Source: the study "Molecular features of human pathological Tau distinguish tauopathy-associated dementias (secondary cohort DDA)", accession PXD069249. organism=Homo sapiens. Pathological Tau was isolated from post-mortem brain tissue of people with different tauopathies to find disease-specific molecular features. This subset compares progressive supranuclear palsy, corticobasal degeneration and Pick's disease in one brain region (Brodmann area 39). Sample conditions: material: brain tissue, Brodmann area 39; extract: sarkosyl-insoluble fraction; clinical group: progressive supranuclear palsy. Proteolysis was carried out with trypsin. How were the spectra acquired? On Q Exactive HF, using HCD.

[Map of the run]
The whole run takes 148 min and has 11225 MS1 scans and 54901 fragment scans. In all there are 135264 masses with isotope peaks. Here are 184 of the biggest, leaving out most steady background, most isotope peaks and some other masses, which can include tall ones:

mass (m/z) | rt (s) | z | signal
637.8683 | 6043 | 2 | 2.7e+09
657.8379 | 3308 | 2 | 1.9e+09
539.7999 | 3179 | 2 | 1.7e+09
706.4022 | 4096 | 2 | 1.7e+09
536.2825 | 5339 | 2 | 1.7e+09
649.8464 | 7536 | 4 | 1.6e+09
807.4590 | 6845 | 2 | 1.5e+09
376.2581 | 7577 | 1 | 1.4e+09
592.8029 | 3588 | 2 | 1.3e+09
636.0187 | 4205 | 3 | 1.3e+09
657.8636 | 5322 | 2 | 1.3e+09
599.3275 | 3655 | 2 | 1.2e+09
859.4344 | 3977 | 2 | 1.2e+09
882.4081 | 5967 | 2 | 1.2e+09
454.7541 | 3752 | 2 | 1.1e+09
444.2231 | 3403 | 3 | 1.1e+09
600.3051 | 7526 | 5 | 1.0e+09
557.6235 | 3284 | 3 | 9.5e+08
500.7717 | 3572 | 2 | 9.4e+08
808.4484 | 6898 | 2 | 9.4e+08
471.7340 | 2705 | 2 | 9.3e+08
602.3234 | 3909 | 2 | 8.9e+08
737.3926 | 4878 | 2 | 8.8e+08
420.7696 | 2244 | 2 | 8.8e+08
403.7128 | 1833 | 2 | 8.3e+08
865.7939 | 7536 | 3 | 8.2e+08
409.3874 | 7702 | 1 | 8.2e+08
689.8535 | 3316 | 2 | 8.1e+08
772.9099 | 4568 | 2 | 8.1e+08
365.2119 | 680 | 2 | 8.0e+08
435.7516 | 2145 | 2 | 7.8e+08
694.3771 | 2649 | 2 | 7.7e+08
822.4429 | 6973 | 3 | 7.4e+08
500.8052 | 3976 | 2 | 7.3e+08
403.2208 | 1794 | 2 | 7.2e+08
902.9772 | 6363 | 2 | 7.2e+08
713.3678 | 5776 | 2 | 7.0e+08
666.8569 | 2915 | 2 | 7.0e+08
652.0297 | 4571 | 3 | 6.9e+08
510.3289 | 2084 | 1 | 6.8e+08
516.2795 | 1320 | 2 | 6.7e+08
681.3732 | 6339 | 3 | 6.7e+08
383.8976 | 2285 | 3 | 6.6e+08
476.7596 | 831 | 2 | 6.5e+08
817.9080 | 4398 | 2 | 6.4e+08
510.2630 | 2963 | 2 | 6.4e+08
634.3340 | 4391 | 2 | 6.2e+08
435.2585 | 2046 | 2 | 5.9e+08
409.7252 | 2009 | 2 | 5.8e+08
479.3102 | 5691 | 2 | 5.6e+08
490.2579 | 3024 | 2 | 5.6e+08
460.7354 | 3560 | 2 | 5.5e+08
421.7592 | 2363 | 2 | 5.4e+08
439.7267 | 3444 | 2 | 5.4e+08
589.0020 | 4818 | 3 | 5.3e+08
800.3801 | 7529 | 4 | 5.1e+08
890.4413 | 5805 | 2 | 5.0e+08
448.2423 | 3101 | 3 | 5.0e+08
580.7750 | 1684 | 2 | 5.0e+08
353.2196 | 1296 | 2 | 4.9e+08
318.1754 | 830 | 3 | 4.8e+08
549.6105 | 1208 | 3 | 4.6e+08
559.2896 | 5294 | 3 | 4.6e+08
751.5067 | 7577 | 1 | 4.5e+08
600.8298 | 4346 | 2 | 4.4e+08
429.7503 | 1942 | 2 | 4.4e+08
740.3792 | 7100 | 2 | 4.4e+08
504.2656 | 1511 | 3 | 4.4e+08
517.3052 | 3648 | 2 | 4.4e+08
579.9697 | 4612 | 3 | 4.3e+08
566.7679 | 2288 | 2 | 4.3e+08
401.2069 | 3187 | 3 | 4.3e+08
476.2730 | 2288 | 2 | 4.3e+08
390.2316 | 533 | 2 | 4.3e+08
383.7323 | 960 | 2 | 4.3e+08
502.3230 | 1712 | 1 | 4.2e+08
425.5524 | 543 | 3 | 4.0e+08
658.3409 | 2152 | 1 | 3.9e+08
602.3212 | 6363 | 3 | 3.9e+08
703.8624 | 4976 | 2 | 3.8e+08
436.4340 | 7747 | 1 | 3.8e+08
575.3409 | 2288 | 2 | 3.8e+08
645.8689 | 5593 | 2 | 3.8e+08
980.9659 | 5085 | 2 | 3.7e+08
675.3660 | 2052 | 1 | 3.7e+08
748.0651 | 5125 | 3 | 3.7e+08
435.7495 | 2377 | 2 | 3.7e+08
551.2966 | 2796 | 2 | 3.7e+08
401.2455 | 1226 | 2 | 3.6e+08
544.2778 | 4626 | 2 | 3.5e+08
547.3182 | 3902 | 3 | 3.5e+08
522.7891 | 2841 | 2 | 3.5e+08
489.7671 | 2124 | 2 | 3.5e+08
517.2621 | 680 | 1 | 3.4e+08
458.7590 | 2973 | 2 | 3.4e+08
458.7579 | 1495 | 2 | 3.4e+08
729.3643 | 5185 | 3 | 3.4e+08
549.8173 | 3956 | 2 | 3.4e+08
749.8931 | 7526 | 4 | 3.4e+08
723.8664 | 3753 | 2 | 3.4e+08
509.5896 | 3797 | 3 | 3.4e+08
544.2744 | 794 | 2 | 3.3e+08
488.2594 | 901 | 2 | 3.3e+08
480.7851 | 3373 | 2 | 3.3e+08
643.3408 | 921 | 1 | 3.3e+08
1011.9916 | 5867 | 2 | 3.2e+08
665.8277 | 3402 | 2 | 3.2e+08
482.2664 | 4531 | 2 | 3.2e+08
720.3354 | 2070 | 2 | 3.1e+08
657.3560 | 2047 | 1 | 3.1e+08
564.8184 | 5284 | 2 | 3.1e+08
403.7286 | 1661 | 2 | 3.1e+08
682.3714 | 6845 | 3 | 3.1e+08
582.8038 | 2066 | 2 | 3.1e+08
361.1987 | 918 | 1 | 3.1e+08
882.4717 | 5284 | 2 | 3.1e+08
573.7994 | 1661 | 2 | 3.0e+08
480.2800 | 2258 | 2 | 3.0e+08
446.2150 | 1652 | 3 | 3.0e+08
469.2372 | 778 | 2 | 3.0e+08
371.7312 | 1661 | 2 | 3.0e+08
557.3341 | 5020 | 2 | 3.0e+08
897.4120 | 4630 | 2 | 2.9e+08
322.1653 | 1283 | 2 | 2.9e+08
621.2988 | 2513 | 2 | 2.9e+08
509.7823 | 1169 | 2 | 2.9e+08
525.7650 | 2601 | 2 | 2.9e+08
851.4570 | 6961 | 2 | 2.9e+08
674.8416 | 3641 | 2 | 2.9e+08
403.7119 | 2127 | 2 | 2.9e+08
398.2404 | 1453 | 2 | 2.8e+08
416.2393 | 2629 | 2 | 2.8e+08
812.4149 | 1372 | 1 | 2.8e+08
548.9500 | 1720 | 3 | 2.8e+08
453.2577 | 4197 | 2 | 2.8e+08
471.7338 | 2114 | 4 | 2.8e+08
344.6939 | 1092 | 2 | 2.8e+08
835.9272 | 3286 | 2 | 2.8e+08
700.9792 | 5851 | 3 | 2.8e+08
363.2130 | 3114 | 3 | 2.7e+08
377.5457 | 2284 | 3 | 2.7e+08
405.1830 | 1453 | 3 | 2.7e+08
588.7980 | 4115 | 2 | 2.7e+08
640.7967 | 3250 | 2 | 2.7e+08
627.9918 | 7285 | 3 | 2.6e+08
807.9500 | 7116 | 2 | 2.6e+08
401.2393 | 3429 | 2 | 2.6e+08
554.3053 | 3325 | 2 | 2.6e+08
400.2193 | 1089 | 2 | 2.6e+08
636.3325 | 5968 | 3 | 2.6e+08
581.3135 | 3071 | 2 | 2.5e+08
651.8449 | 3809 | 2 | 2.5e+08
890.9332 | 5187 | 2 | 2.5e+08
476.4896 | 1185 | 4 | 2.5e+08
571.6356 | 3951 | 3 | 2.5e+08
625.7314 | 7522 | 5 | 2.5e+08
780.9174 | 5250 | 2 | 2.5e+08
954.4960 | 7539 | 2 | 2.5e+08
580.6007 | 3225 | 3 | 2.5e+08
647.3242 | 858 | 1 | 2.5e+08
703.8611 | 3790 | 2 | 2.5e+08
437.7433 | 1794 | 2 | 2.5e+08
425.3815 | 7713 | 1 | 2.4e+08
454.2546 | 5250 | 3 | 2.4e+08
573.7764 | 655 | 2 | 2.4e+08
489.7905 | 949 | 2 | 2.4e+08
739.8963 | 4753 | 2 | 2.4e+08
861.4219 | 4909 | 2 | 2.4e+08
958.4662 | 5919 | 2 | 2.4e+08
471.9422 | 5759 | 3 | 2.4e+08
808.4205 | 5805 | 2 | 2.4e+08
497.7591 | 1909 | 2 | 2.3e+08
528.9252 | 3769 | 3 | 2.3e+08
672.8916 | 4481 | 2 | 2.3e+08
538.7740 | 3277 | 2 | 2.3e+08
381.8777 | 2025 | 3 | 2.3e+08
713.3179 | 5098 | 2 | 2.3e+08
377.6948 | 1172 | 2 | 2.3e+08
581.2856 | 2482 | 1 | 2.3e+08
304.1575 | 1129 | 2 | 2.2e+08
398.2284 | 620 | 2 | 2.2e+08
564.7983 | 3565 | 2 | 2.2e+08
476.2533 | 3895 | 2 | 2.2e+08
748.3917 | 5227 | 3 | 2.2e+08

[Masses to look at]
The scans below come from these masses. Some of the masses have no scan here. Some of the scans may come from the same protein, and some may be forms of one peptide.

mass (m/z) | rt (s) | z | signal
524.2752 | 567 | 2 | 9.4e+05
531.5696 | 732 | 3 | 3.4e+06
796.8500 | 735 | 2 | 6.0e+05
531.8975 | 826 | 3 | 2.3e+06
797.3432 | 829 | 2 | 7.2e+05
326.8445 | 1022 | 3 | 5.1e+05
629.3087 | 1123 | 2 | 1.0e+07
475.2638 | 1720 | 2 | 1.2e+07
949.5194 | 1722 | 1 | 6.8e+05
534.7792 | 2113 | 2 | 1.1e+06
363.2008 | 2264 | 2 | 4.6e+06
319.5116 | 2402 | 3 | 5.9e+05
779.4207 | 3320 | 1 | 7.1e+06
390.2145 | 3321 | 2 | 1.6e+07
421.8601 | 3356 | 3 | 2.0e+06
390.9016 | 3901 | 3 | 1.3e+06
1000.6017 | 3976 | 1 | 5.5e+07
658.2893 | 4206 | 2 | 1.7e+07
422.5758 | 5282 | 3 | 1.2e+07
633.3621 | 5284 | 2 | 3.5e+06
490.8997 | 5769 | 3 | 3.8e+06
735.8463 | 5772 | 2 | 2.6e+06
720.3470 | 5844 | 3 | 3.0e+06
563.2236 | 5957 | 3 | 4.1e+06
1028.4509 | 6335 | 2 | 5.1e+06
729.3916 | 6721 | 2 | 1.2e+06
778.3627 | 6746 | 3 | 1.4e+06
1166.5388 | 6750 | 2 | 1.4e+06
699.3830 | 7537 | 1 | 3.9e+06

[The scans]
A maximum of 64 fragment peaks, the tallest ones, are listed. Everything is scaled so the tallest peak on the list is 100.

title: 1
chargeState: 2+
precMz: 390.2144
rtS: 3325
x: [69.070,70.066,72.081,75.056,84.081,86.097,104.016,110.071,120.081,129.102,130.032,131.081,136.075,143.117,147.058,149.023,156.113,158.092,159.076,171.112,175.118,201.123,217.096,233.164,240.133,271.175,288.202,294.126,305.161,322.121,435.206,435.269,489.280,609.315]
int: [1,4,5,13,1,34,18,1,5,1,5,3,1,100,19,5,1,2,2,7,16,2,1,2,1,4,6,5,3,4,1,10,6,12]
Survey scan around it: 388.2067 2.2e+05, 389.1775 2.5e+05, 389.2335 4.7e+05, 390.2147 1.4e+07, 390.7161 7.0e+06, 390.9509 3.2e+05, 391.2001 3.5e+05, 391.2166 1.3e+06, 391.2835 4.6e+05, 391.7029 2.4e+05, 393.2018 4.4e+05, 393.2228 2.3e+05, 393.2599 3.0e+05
Top candidate: IGACFLR
Match confidence: 0.90
Source protein: Rho guanine nucleotide exchange factor 40 (ARHGEF40, Q8TER5)
Assigned peaks: 175.118 -> y1, 288.202 -> y2, 435.269 -> y3, 609.315 -> y5, 305.161 -> y5^2, 171.112 -> b2, 158.092 -> y1-NH3, 271.175 -> y2-NH3, 143.117 -> a2, 322.121 -> internal ACF, 435.206 -> internal ACFL, 86.097 -> L/I immonium, 120.081 -> F immonium

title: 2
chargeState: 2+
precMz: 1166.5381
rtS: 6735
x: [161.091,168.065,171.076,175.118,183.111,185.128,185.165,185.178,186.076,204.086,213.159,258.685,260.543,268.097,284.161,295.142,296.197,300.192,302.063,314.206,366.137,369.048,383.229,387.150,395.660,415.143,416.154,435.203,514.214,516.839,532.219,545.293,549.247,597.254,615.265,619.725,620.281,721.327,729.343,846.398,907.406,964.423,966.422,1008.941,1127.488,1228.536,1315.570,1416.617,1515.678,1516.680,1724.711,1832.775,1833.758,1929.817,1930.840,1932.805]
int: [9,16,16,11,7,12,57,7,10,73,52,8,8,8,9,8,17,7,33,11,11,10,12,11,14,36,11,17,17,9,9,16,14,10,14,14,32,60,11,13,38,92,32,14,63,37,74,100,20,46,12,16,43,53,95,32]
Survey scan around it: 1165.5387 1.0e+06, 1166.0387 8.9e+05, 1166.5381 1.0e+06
Top candidate: LVTSPCCIVTSTYGWTANMER
Match confidence: 0.99
Source protein: Heat shock protein HSP 90-alpha (HSP90AA1, P07900)
Assigned peaks: 175.118 -> y1, 435.203 -> y3, 549.247 -> y4, 620.281 -> y5, 721.327 -> y6, 907.406 -> y7, 964.423 -> y8, 1127.488 -> y9, 1228.536 -> y10, 1315.570 -> y11, 1416.617 -> y12, 1515.678 -> y13, 966.422 -> y17^2, 213.159 -> b2, 314.206 -> b3, 532.219 -> y4-NH3, 296.197 -> b3-H2O, 383.229 -> b4-H2O, 185.165 -> a2

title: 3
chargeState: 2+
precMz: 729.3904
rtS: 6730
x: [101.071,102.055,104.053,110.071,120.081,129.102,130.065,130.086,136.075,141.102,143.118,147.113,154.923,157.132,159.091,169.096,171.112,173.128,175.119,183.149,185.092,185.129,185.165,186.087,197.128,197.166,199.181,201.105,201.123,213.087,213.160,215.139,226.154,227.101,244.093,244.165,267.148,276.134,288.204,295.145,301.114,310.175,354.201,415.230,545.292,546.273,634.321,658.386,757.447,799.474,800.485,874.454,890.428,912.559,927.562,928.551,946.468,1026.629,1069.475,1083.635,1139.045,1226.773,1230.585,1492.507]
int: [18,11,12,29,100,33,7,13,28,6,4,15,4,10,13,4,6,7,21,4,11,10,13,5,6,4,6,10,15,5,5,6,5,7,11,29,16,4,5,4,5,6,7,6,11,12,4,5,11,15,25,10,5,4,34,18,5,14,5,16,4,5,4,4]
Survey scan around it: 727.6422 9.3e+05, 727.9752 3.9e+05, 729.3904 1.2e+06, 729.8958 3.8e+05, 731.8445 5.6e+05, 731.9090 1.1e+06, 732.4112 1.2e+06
Top candidate: MDQGVGLVLQELR
Match confidence: 0.99
Source protein: N-sulphoglucosamine sulphohydrolase (SGSH, P51688)
Assigned peaks: 175.119 -> y1, 288.204 -> y2, 658.386 -> y5, 757.447 -> y6, 927.562 -> y8, 1026.629 -> y9, 101.071 -> Q immonium, 102.055 -> E immonium, 104.053 -> M immonium

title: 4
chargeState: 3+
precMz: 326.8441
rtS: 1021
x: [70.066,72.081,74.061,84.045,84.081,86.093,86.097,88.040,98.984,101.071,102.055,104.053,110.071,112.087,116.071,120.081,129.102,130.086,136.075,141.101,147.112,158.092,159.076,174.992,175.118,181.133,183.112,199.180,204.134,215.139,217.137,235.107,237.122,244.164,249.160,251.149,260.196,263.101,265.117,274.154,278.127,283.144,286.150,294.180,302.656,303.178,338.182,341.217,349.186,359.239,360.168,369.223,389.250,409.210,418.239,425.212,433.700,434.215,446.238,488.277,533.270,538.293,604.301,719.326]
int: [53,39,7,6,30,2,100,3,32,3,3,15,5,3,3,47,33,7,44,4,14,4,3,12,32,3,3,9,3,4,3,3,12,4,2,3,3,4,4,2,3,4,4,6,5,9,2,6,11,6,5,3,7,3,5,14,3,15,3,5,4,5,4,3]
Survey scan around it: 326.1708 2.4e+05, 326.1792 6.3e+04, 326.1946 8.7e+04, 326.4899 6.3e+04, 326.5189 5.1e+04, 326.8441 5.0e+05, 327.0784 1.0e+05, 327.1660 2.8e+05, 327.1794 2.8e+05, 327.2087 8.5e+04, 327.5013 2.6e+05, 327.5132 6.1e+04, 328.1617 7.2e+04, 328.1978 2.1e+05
Top candidate: KYGPVMQR
Match confidence: 0.85
Alternatives: RFHYDIK (0.10)
More than one peptide fits the precursor and some of the fragments.
Assigned peaks for the first candidate: 175.118 -> y1, 303.178 -> y2, 434.215 -> y3, 349.186 -> b3, 446.238 -> b4, 158.092 -> y1-NH3, 286.150 -> y2-NH3, 274.154 -> b2-H2O, 70.066 -> P immonium, 72.081 -> V immonium, 84.045 -> Q-NH3 immonium, 84.081 -> K-NH3 immonium, 101.071 -> Q immonium, 104.053 -> M immonium, 112.087 -> R-NH3 immonium, 136.075 -> Y immonium

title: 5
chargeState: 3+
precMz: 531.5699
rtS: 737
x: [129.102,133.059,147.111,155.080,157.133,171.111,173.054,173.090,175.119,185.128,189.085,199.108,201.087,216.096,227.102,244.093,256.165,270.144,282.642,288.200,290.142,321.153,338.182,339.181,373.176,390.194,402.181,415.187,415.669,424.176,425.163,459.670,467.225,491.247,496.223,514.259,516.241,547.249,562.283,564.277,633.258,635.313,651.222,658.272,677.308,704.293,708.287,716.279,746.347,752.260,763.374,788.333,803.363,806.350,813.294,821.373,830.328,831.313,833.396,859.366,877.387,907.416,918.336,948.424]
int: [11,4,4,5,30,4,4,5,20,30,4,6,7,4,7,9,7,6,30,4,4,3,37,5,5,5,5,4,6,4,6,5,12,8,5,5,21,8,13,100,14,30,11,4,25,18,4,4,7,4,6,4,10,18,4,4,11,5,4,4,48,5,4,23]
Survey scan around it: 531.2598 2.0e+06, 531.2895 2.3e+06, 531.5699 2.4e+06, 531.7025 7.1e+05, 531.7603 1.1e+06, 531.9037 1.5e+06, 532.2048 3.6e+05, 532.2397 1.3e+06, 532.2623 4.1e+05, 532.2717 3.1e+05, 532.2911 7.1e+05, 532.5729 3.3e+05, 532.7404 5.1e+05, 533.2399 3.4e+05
Top candidate: NGKDQDGDQAPEYR
Match confidence: 0.99
Source protein: Myelin-oligodendrocyte glycoprotein (MOG, Q16653)
Assigned peaks: 175.119 -> y1, 338.182 -> y2, 467.225 -> y3, 564.277 -> y4, 282.642 -> y4^2, 635.313 -> y5, 763.374 -> y6, 658.272 -> b6, 830.328 -> b8, 415.669 -> b8^2, 321.153 -> y2-NH3, 547.249 -> y4-NH3, 746.347 -> y6-NH3, 813.294 -> b8-NH3
Another precursor seems to contribute: LAAEDATNEK [z=2] - 147.111 -> y1, 185.128 -> b2, 256.165 -> b3, 491.247 -> y4, 562.283 -> y5, 677.308 -> y6, 806.350 -> y7, 877.387 -> y8, 948.424 -> y9

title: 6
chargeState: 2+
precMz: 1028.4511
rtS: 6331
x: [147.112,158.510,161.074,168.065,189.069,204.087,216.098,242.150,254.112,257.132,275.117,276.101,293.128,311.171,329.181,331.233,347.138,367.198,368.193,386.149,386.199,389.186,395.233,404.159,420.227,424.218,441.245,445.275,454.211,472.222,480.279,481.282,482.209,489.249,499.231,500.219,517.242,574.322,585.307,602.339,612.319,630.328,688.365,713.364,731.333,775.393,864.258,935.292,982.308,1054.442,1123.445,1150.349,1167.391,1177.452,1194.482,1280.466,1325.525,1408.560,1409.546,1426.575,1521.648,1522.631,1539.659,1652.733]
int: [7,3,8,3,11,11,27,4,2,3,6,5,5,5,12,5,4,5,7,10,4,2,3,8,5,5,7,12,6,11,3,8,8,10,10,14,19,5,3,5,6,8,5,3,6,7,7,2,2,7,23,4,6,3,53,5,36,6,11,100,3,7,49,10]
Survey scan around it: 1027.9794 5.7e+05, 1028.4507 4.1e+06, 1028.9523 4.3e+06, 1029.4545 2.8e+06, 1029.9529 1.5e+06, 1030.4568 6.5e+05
Top candidate: GMSQLITM[+15.9949]ACGS[-18.0106]CSNENALK
Match confidence: 0.80
Source protein: 4-aminobutyrate aminotransferase, mitochondrial (ABAT, P80404), if the peptide is right
Assigned peaks: 147.112 -> y1, 331.233 -> y3, 445.275 -> y4, 574.322 -> y5, 688.365 -> y6, 775.393 -> y7, 1325.525 -> y13, 1426.575 -> y14, 1539.659 -> y15, 1652.733 -> y16, 189.069 -> b2, 276.101 -> b3, 404.159 -> b4, 517.242 -> b5, 630.328 -> b6, 1408.560 -> y14-H2O, 1409.546 -> y14-NH3, 1521.648 -> y15-H2O, 1522.631 -> y15-NH3, 386.149 -> b4-H2O, 499.231 -> b5-H2O, 500.219 -> b5-NH3, 612.319 -> b6-H2O, 713.364 -> b7-H2O, 161.074 -> a2, 489.249 -> a5, 216.098 -> internal SQ, 242.150 -> internal QL, 311.171 -> internal SQL-H2O, 329.181 -> internal SQL, 347.138 -> internal MSQ

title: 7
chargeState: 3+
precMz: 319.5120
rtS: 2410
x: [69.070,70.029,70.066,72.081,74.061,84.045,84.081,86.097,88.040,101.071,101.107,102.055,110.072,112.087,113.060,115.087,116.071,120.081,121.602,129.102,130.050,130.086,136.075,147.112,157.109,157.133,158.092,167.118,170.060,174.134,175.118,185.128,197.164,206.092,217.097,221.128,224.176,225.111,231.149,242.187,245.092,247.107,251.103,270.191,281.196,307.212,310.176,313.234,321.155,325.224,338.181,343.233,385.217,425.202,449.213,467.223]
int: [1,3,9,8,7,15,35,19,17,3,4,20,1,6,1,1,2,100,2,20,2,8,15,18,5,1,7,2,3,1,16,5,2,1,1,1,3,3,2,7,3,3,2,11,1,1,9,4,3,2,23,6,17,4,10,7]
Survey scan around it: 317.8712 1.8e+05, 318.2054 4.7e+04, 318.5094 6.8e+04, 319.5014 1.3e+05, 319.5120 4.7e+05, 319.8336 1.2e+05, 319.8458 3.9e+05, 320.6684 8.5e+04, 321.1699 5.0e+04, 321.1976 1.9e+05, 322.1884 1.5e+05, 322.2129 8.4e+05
Top candidate: KLTFEYR
Match confidence: 0.99
Source protein: Serine/threonine-protein phosphatase 2A activator (PTPA, Q15257)
Assigned peaks: 175.118 -> y1, 338.181 -> y2, 467.223 -> y3, 242.187 -> b2, 343.233 -> b3, 310.176 -> b5^2, 157.109 -> y1-H2O, 158.092 -> y1-NH3, 321.155 -> y2-NH3, 449.213 -> y3-H2O, 225.111 -> y3-H2O^2, 224.176 -> b2-H2O, 325.224 -> b3-H2O, 101.107 -> a1, 74.061 -> T immonium, 84.045 -> E-H2O immonium, 84.081 -> K-NH3 immonium, 86.097 -> L/I immonium, 102.055 -> E immonium, 112.087 -> R-NH3 immonium, 120.081 -> F immonium, 136.075 -> Y immonium

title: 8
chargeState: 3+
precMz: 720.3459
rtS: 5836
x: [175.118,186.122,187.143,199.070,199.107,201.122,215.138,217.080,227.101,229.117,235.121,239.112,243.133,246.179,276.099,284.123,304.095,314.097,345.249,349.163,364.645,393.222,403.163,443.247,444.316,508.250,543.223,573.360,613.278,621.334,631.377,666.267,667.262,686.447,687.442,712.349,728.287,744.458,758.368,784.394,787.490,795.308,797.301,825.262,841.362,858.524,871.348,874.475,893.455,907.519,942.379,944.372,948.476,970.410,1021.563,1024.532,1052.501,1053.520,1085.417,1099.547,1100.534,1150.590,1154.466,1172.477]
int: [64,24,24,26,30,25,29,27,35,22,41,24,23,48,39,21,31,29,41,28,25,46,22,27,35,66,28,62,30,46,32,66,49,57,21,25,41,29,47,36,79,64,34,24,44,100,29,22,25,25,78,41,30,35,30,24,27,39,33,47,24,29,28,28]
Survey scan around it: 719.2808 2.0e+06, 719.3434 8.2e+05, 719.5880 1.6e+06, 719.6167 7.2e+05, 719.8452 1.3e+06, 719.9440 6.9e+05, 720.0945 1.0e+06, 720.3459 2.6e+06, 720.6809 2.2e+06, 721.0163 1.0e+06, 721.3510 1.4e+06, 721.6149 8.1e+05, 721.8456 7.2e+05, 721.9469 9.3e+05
Top candidate: C[+71.0371]EVMHGIEDSEATLEVVVK
Match confidence: 0.75
Source protein: Aggrecan core protein (ACAN, P16112), if the peptide is right
Assigned peaks: 246.179 -> y2, 345.249 -> y3, 444.316 -> y4, 573.360 -> y5, 686.447 -> y6, 787.490 -> y7, 858.524 -> y8, 304.095 -> b2, 403.163 -> b3, 728.287 -> b6, 364.645 -> b6^2, 841.362 -> b7, 970.410 -> b8, 543.223 -> b9^2, 1172.477 -> b10, 1154.466 -> b10-H2O, 276.099 -> a2, 443.247 -> internal TLEV

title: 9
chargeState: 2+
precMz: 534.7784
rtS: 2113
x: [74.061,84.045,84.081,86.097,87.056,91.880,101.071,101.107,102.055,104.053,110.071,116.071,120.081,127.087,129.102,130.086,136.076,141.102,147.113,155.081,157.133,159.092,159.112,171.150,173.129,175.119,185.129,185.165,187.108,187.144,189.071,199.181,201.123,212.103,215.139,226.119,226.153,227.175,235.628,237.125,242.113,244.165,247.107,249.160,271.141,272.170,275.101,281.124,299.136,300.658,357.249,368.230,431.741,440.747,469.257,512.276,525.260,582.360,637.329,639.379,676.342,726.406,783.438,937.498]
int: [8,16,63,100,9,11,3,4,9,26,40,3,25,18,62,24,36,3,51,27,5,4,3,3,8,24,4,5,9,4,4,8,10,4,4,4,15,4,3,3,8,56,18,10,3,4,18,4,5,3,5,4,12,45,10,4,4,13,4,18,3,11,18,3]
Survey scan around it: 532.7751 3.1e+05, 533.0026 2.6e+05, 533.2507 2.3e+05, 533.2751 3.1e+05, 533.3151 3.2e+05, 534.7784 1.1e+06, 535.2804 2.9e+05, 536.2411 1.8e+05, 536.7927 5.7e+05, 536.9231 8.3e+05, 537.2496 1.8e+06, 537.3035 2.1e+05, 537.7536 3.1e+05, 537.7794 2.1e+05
Top candidate: MGPGSGPGALPK
Match confidence: 0.99
Source protein: Protein bassoon (BSN, Q9UPA5)
Assigned peaks: 147.113 -> y1, 244.165 -> y2, 357.249 -> y3, 582.360 -> y6, 639.379 -> y7, 726.406 -> y8, 783.438 -> y9, 440.747 -> y10^2, 469.257 -> y11^2, 189.071 -> b2, 129.102 -> y1-H2O, 130.086 -> y1-NH3, 226.153 -> y2-H2O, 431.741 -> y10-H2O^2, 127.087 -> internal GP-CO, 155.081 -> internal GP, 157.133 -> internal AL-CO, 185.129 -> internal AL, 212.103 -> internal GPG, 226.119 -> internal PGA, 242.113 -> internal PGS, 299.136 -> internal GPGS, 84.081 -> K-NH3 immonium, 86.097 -> L/I immonium, 101.107 -> K immonium, 104.053 -> M immonium

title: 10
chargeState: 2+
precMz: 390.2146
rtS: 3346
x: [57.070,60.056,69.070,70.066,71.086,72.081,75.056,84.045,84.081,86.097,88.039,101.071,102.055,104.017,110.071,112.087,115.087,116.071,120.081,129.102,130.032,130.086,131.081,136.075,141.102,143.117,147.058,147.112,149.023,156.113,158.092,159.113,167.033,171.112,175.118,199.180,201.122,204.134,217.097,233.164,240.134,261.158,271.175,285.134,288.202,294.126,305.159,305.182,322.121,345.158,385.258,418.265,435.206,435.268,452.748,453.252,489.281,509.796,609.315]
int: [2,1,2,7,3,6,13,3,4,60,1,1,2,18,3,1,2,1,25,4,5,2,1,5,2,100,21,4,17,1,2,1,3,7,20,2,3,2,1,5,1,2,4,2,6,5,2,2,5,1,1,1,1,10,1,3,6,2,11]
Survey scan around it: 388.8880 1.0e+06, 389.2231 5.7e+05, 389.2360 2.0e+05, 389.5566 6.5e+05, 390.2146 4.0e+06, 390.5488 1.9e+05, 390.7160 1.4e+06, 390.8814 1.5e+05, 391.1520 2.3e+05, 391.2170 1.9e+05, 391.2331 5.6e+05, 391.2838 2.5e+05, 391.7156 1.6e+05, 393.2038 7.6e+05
The same precursor as scan 1 and at about the same time. Recurring here: that scan's b2, y1, y2, y3, y5 and y5^2.
Top candidate: IGACFLR
Match confidence: 0.85
Source protein: Rho guanine nucleotide exchange factor 40 (ARHGEF40, Q8TER5)
Assigned peaks: 175.118 -> y1, 288.202 -> y2, 435.268 -> y3, 609.315 -> y5, 305.159 -> y5^2, 171.112 -> b2, 345.158 -> b4, 158.092 -> y1-NH3, 271.175 -> y2-NH3, 143.117 -> a2, 233.164 -> internal FL-CO, 261.158 -> internal FL, 322.121 -> internal ACF, 435.206 -> internal ACFL, 86.097 -> L/I immonium, 112.087 -> R-NH3 immonium, 120.081 -> F immonium

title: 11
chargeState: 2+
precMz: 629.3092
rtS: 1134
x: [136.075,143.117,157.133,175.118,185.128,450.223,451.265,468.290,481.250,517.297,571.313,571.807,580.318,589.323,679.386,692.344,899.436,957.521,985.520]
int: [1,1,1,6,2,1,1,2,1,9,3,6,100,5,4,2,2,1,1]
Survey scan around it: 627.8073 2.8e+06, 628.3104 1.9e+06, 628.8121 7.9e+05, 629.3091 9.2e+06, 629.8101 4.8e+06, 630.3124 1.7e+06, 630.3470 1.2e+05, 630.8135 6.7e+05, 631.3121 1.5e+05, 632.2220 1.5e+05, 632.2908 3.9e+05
Top candidate: no peptide assigned

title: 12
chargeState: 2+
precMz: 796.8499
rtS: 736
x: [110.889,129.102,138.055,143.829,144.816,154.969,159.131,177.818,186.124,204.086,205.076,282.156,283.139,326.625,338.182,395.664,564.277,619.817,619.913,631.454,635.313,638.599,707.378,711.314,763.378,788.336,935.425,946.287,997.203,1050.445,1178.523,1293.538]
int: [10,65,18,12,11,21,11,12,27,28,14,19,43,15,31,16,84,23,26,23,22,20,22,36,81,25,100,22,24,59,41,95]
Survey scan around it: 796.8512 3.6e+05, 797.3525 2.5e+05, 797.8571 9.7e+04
The same neutral mass as scan 5, at another charge and at about the same time. Recurring here: that scan's y2, y4, y5 and y6.
Top candidate: NGKDQDGDQAPEYR
Match confidence: 0.99
Source protein: Myelin-oligodendrocyte glycoprotein (MOG, Q16653)
Assigned peaks: 338.182 -> y2, 564.277 -> y4, 635.313 -> y5, 763.378 -> y6, 935.425 -> y8, 1050.445 -> y9, 1178.523 -> y10, 1293.538 -> y11, 711.314 -> y12^2, 282.156 -> b3-H2O, 283.139 -> b3-NH3, 788.336 -> precursor-NH3^2, 186.124 -> internal GK

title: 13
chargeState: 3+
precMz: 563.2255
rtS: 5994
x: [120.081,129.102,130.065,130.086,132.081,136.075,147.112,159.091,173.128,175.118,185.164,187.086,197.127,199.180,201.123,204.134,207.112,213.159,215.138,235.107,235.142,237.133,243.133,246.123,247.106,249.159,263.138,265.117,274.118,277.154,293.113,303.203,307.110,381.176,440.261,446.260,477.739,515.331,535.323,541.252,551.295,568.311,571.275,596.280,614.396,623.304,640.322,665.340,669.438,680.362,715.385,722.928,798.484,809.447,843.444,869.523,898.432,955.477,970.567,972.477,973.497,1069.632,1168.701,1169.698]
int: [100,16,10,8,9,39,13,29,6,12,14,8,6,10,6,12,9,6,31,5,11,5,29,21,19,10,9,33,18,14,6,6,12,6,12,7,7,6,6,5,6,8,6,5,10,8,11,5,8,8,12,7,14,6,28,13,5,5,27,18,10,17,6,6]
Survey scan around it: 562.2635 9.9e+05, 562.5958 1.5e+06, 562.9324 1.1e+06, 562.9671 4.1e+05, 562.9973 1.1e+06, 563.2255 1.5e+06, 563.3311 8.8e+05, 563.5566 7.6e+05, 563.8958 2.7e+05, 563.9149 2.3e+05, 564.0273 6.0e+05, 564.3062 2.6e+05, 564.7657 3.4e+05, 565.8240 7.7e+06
Top candidate: unidentified

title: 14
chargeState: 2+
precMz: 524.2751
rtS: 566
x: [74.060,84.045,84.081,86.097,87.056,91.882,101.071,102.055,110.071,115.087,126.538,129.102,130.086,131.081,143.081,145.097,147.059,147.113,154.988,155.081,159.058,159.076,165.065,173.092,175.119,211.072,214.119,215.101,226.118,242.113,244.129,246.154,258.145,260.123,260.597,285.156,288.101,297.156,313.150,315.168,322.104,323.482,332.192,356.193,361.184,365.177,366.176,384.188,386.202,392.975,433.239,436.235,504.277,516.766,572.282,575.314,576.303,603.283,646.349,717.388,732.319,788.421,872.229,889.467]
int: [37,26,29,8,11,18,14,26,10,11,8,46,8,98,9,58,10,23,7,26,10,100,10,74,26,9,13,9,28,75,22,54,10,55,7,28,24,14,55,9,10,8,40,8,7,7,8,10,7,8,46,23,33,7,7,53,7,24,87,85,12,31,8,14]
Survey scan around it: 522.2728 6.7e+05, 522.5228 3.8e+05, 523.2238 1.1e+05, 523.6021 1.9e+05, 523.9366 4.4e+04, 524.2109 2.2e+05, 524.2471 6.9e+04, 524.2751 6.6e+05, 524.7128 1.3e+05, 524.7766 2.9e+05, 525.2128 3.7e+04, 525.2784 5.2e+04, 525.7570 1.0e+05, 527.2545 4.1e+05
Top candidate: SATAAAAATGQK
Match confidence: 0.99
Source protein: BTB/POZ domain-containing protein 8 (BTBD8, Q5XKL5)
Assigned peaks: 147.113 -> y1, 332.192 -> y3, 433.239 -> y4, 504.277 -> y5, 575.314 -> y6, 646.349 -> y7, 717.388 -> y8, 788.421 -> y9, 889.467 -> y10, 159.076 -> b2, 260.123 -> b3, 129.102 -> y1-H2O, 130.086 -> y1-NH3, 258.145 -> y2-NH3, 315.168 -> y3-NH3, 386.202 -> y9-NH3^2, 436.235 -> y10-H2O^2, 242.113 -> b3-H2O, 313.150 -> b4-H2O, 384.188 -> b5-H2O, 131.081 -> a2, 115.087 -> internal AA-CO, 143.081 -> internal AA, 145.097 -> internal AT-CO, 155.081 -> internal AT-H2O, 173.092 -> internal AT, 214.119 -> internal AAA, 226.118 -> internal ATA-H2O, 244.129 -> internal ATA, 285.156 -> internal AAAA, 74.060 -> T immonium, 84.045 -> Q-NH3 immonium, 84.081 -> K-NH3 immonium, 101.071 -> Q immonium

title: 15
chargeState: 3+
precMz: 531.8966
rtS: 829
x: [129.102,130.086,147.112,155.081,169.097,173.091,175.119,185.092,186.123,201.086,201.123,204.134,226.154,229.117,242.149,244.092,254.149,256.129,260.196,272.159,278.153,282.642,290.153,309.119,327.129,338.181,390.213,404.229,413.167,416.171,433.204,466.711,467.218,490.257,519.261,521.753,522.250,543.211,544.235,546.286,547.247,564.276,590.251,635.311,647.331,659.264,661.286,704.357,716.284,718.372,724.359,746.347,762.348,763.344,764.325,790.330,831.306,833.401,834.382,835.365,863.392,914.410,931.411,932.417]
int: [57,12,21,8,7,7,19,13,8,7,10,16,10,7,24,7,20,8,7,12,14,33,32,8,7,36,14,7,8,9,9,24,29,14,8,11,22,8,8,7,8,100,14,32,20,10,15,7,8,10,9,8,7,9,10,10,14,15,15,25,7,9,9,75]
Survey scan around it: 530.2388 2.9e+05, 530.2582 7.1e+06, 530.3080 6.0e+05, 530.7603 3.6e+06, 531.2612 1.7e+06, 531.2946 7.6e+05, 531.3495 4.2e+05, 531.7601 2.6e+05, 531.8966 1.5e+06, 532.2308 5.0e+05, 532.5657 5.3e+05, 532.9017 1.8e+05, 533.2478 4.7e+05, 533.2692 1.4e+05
Against scan 5, the neutral mass is about 0.98 Da heavier. Recurring here: that scan's y1, y2, y3, y4, y4^2 and y5. Moved by the same mass: that scan's b6 to 659.264, b8 to 831.306.
Top candidate: N[+0.9840]GKDQDGDQAPEYR
Match confidence: 0.95
Source protein: Myelin-oligodendrocyte glycoprotein (MOG, Q16653)
Assigned peaks: 175.119 -> y1, 338.181 -> y2, 467.218 -> y3, 564.276 -> y4, 282.642 -> y4^2, 635.311 -> y5, 416.171 -> b4, 544.235 -> b5, 659.264 -> b6, 716.284 -> b7, 831.306 -> b8, 547.247 -> y4-NH3, 746.347 -> y6-NH3

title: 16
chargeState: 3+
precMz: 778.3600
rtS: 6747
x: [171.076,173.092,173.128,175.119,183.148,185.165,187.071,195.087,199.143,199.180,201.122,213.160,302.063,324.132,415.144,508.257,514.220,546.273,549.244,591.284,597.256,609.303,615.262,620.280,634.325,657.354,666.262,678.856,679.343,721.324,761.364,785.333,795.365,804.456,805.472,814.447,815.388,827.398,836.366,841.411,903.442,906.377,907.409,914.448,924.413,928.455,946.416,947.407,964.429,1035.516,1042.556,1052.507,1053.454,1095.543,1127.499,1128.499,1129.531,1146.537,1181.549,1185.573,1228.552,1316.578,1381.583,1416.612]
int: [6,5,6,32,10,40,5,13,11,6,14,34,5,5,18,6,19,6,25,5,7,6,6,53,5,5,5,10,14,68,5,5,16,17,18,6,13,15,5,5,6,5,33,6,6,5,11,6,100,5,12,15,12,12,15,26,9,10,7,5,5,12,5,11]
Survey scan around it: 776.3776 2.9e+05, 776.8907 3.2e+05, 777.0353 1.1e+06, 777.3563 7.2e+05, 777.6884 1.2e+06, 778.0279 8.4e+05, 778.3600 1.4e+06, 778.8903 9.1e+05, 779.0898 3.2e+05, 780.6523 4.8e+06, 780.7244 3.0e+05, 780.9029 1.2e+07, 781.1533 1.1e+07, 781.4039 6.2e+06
Top candidate: LVTSPCCIVTSTYGWTANMER isolated at M+1
Match confidence: 0.99
Source protein: Heat shock protein HSP 90-alpha (HSP90AA1, P07900)
Assigned peaks: 175.119 -> y1, 549.244 -> y4, 620.280 -> y5, 721.324 -> y6, 907.409 -> y7, 964.429 -> y8, 1127.499 -> y9, 1228.552 -> y10, 1416.612 -> y12, 213.160 -> b2, 946.416 -> y8-H2O, 947.407 -> y8-NH3, 185.165 -> a2, 173.092 -> internal TA, 173.128 -> internal VT-CO, 201.122 -> internal VT, 1128.499 -> y9+i

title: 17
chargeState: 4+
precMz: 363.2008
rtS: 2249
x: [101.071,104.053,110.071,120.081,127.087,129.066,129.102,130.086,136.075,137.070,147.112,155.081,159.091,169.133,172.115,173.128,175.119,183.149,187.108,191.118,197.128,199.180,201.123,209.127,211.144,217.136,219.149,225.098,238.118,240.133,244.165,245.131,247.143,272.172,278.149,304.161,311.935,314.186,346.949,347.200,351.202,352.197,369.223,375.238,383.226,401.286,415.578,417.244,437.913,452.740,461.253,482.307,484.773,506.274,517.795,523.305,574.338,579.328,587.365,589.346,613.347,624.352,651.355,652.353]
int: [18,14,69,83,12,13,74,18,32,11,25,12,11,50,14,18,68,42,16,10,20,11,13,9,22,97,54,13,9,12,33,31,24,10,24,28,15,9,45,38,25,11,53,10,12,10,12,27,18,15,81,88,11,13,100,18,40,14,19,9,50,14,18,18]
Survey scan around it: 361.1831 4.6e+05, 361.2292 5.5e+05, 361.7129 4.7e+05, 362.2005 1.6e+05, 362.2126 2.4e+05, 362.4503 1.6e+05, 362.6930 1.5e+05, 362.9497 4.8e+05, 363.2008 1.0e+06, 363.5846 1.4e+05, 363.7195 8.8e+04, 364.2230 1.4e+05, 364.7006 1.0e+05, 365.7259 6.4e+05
Top candidate: none found

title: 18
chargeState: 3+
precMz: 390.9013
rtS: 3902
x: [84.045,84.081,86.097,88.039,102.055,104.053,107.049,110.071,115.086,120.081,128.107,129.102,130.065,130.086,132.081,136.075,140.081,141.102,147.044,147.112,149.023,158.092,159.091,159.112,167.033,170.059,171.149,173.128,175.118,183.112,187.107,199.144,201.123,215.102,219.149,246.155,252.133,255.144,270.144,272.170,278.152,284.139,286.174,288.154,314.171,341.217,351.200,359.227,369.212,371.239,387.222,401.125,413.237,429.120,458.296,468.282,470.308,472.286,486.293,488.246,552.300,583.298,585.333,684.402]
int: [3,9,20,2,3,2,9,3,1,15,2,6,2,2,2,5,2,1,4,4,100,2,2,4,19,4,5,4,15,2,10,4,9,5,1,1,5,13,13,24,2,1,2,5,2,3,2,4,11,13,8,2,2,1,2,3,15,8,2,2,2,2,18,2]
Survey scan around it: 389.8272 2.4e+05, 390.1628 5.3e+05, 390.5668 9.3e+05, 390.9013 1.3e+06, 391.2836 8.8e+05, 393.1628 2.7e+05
Top candidate: TVSNLILTGPR
Match confidence: 0.55
Source protein: DEP domain-containing mTOR-interacting protein (DEPTOR, Q8TB45), if the peptide is right
Assigned peaks: 175.118 -> y1, 272.170 -> y2, 201.123 -> b2, 288.154 -> b3, 158.092 -> y1-NH3, 255.144 -> y2-NH3, 183.112 -> b2-H2O, 270.144 -> b3-H2O, 173.128 -> a2, 341.217 -> internal NLI, 369.212 -> internal LTGP, 86.097 -> L/I immonium

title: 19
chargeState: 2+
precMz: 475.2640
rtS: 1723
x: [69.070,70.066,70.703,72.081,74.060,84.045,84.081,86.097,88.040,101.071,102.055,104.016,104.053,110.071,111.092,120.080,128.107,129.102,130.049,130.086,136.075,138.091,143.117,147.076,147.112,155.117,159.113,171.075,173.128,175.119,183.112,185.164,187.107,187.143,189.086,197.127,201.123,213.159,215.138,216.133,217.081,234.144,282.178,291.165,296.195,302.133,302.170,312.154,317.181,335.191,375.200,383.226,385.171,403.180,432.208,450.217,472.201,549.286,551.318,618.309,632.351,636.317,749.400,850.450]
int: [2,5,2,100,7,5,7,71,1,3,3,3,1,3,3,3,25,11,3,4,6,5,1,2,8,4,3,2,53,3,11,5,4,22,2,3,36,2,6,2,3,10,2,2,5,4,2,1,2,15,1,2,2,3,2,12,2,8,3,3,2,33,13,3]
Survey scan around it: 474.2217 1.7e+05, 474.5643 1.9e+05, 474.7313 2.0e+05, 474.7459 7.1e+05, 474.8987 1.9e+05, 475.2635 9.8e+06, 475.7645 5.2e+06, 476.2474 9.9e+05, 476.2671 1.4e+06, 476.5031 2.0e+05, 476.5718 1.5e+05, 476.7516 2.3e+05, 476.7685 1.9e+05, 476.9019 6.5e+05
Top candidate: VTISVDTSK
Match confidence: 0.99
Source protein: Immunoglobulin heavy variable 4-31 (IGHV4-31, P0DP07) (or a close relative)
Assigned peaks: 147.112 -> y1, 234.144 -> y2, 335.191 -> y3, 450.217 -> y4, 549.286 -> y5, 636.317 -> y6, 749.400 -> y7, 375.200 -> y7^2, 850.450 -> y8, 201.123 -> b2, 129.102 -> y1-H2O, 130.086 -> y1-NH3, 216.133 -> y2-H2O, 317.181 -> y3-H2O, 432.208 -> y4-H2O, 618.309 -> y6-H2O, 183.112 -> b2-H2O, 296.195 -> b3-H2O, 383.226 -> b4-H2O, 173.128 -> a2, 159.113 -> internal SV-CO, 171.075 -> internal TS-H2O, 187.107 -> internal SV, 187.143 -> internal TI-CO, 189.086 -> internal TS, 197.127 -> internal TI-H2O, 215.138 -> internal TI, 217.081 -> internal DT, 302.133 -> internal SVD, 302.170 -> internal TIS, 403.180 -> internal SVDT, 72.081 -> V immonium, 74.060 -> T immonium, 84.081 -> K-NH3 immonium, 86.097 -> L/I immonium, 88.040 -> D immonium

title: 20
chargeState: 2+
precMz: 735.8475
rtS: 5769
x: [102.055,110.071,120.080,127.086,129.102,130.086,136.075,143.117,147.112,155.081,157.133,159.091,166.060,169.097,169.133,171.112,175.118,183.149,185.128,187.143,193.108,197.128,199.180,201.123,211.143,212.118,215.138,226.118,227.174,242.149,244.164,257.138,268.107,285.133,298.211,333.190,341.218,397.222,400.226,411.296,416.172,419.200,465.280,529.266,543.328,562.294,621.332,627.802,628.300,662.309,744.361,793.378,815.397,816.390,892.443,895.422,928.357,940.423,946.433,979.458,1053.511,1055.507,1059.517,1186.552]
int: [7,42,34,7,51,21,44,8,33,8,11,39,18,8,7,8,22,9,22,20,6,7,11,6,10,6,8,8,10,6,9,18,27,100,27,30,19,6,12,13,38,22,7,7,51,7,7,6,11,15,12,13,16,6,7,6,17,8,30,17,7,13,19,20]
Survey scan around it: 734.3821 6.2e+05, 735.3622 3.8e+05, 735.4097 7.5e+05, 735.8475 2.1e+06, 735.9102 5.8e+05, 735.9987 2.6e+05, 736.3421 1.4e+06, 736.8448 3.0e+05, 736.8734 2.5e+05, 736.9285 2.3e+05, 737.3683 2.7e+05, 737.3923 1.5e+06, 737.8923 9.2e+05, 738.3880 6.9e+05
Top candidate: FHMYEGYPLWK
Match confidence: 0.99
Source protein: Purine nucleoside phosphorylase (PNP, P00491)
Assigned peaks: 147.112 -> y1, 333.190 -> y2, 543.328 -> y4, 892.443 -> y7, 1055.507 -> y8, 1186.552 -> y9, 662.309 -> y10^2, 285.133 -> b2, 416.172 -> b3, 928.357 -> b7, 129.102 -> y1-H2O, 130.086 -> y1-NH3, 257.138 -> a2, 183.149 -> internal PL-CO, 211.143 -> internal PL, 397.222 -> internal PLW, 102.055 -> E immonium, 110.071 -> H immonium, 120.080 -> F immonium, 136.075 -> Y immonium, 159.091 -> W immonium

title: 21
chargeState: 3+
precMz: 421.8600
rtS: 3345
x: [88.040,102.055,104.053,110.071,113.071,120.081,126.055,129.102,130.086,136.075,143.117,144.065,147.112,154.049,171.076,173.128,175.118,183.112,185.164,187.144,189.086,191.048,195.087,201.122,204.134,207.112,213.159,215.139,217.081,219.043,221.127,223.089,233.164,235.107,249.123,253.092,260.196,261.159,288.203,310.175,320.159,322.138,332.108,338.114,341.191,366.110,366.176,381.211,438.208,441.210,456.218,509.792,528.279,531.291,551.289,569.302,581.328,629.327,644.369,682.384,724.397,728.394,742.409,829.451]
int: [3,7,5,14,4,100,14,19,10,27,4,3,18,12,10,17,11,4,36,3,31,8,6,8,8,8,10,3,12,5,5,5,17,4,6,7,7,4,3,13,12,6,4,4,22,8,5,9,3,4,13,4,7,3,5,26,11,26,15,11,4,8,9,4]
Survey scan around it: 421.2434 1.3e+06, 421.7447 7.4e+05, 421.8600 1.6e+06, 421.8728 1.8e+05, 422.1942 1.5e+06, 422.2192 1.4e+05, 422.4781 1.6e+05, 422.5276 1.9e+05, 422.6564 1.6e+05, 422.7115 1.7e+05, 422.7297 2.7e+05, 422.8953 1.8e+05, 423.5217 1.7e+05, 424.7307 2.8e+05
Top candidate: SEDCFILDHGK
Match confidence: 0.99
Source protein: Gelsolin (GSN, P06396)
Assigned peaks: 147.112 -> y1, 204.134 -> y2, 341.191 -> y3, 456.218 -> y4, 569.302 -> y5, 682.384 -> y6, 829.451 -> y7, 217.081 -> b2, 332.108 -> b3, 129.102 -> y1-H2O, 130.086 -> y1-NH3, 438.208 -> y4-H2O, 551.289 -> y5-H2O, 189.086 -> a2, 366.110 -> internal DCF, 366.176 -> internal LDH, 88.040 -> D immonium, 102.055 -> E immonium, 110.071 -> H immonium, 120.081 -> F immonium

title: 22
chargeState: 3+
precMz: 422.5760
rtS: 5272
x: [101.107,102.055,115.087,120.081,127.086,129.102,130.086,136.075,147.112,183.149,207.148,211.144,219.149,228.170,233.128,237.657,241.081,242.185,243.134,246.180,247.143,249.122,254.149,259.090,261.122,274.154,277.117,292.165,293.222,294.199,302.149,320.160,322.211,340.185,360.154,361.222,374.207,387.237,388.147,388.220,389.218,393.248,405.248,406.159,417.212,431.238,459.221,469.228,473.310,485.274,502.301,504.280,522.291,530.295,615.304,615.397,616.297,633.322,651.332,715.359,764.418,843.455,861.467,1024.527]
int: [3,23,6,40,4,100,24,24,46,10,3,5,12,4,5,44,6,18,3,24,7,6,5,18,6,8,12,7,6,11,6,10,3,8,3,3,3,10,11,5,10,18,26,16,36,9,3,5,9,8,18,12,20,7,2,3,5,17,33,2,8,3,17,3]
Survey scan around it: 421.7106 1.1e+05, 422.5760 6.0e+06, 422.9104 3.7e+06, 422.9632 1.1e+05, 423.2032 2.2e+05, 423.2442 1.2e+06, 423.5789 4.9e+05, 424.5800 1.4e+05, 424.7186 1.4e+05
Top candidate: LKYPLEEFVK
Match confidence: 0.99
Source protein: 4-aminobutyrate aminotransferase, mitochondrial (ABAT, P80404)
Assigned peaks: 147.112 -> y1, 246.180 -> y2, 393.248 -> y3, 522.291 -> y4, 651.332 -> y5, 764.418 -> y6, 861.467 -> y7, 431.238 -> y7^2, 1024.527 -> y8, 242.185 -> b2, 405.248 -> b3, 502.301 -> b4, 129.102 -> y1-H2O, 130.086 -> y1-NH3, 228.170 -> y2-H2O, 504.280 -> y4-H2O, 633.322 -> y5-H2O, 843.455 -> y7-H2O, 387.237 -> b3-H2O, 388.220 -> b3-NH3, 485.274 -> b4-NH3, 183.149 -> internal PL-CO, 211.144 -> internal PL, 219.149 -> internal FV-CO, 233.128 -> internal YP-CO, 241.081 -> internal EE-H2O, 243.134 -> internal LE, 247.143 -> internal FV, 249.122 -> internal EF-CO, 259.090 -> internal EE, 261.122 -> internal YP, 277.117 -> internal EF, 292.165 -> internal KY, 340.185 -> internal PLE, 374.207 -> internal YPL, 388.147 -> internal EEF-H2O, 389.218 -> internal KYP, 406.159 -> internal EEF, 469.228 -> internal PLEE, 616.297 -> internal PLEEF, 715.359 -> internal PLEEFV, 101.107 -> K immonium, 102.055 -> E immonium, 120.081 -> F immonium, 136.075 -> Y immonium

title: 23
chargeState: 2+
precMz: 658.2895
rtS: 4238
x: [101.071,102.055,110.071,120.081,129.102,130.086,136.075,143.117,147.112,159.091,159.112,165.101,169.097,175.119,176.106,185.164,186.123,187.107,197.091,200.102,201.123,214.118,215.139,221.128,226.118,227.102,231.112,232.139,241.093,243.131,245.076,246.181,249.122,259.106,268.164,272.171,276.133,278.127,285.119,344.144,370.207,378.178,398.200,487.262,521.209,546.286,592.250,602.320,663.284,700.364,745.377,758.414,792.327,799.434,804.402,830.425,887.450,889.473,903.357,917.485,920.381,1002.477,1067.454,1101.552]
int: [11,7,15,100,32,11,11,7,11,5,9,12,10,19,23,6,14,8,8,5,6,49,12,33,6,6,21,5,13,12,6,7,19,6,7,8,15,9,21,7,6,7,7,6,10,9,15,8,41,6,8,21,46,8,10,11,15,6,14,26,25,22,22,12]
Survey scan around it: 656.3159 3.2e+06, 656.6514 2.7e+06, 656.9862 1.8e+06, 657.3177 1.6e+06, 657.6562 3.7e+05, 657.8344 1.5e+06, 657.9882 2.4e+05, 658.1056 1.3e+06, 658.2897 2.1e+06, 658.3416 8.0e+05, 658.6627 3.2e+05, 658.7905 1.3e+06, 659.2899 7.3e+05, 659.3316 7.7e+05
Top candidate: FTFQEAANECR
Match confidence: 0.99
Source protein: Aggrecan core protein (ACAN, P16112)
Assigned peaks: 175.119 -> y1, 278.127 -> y2, 521.209 -> y4, 592.250 -> y5, 663.284 -> y6, 792.327 -> y7, 920.381 -> y8, 1067.454 -> y9, 249.122 -> b2, 903.357 -> y8-NH3, 231.112 -> b2-H2O, 378.178 -> b3-H2O, 221.128 -> a2, 276.133 -> internal FQ, 101.071 -> Q immonium, 102.055 -> E immonium, 120.081 -> F immonium

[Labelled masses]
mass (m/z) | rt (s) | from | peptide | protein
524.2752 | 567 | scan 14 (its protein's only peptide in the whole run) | SATAAAAATGQK | BTBD8 (rests on one peptide)
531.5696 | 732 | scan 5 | NGKDQDGDQAPEYR | MOG
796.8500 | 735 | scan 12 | NGKDQDGDQAPEYR | MOG
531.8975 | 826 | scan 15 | N[+0.9840]GKDQDGDQAPEYR | MOG
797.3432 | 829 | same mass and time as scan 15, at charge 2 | N[+0.9840]GKDQDGDQAPEYR | MOG
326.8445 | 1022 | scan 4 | KYGPVMQR | -
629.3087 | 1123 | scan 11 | unknown | -
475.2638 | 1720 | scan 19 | VTISVDTSK | IGHV4-31 (or a close relative)
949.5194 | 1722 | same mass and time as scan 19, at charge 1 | VTISVDTSK | IGHV4-31 (or a close relative)
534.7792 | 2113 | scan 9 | MGPGSGPGALPK | BSN
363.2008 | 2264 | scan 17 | unknown | -
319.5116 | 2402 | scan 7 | KLTFEYR | PTPA
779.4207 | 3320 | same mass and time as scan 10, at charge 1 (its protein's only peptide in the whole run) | IGACFLR | ARHGEF40 (rests on one peptide)
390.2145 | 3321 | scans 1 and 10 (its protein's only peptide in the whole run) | IGACFLR | ARHGEF40 (rests on one peptide)
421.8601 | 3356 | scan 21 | SEDCFILDHGK | GSN
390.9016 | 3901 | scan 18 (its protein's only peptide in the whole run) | TVSNLILTGPR (uncertain) | DEPTOR, if the peptide is right (rests on one peptide)
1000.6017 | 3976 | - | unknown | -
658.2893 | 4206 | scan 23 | FTFQEAANECR | ACAN
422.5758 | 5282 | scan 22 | LKYPLEEFVK | ABAT
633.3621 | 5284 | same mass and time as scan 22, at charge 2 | LKYPLEEFVK | ABAT
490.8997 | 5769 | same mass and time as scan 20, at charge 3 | FHMYEGYPLWK | PNP
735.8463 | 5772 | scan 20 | FHMYEGYPLWK | PNP
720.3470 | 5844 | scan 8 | C[+71.0371]EVMHGIEDSEATLEVVVK (uncertain) | ACAN, if the peptide is right
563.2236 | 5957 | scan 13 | unknown | -
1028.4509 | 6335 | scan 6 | GMSQLITM[+15.9949]ACGS[-18.0106]CSNENALK (uncertain) | ABAT, if the peptide is right
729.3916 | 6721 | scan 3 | MDQGVGLVLQELR | SGSH
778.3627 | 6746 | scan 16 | LVTSPCCIVTSTYGWTANMER isolated at M+1 | HSP90AA1
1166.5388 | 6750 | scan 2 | LVTSPCCIVTSTYGWTANMER | HSP90AA1
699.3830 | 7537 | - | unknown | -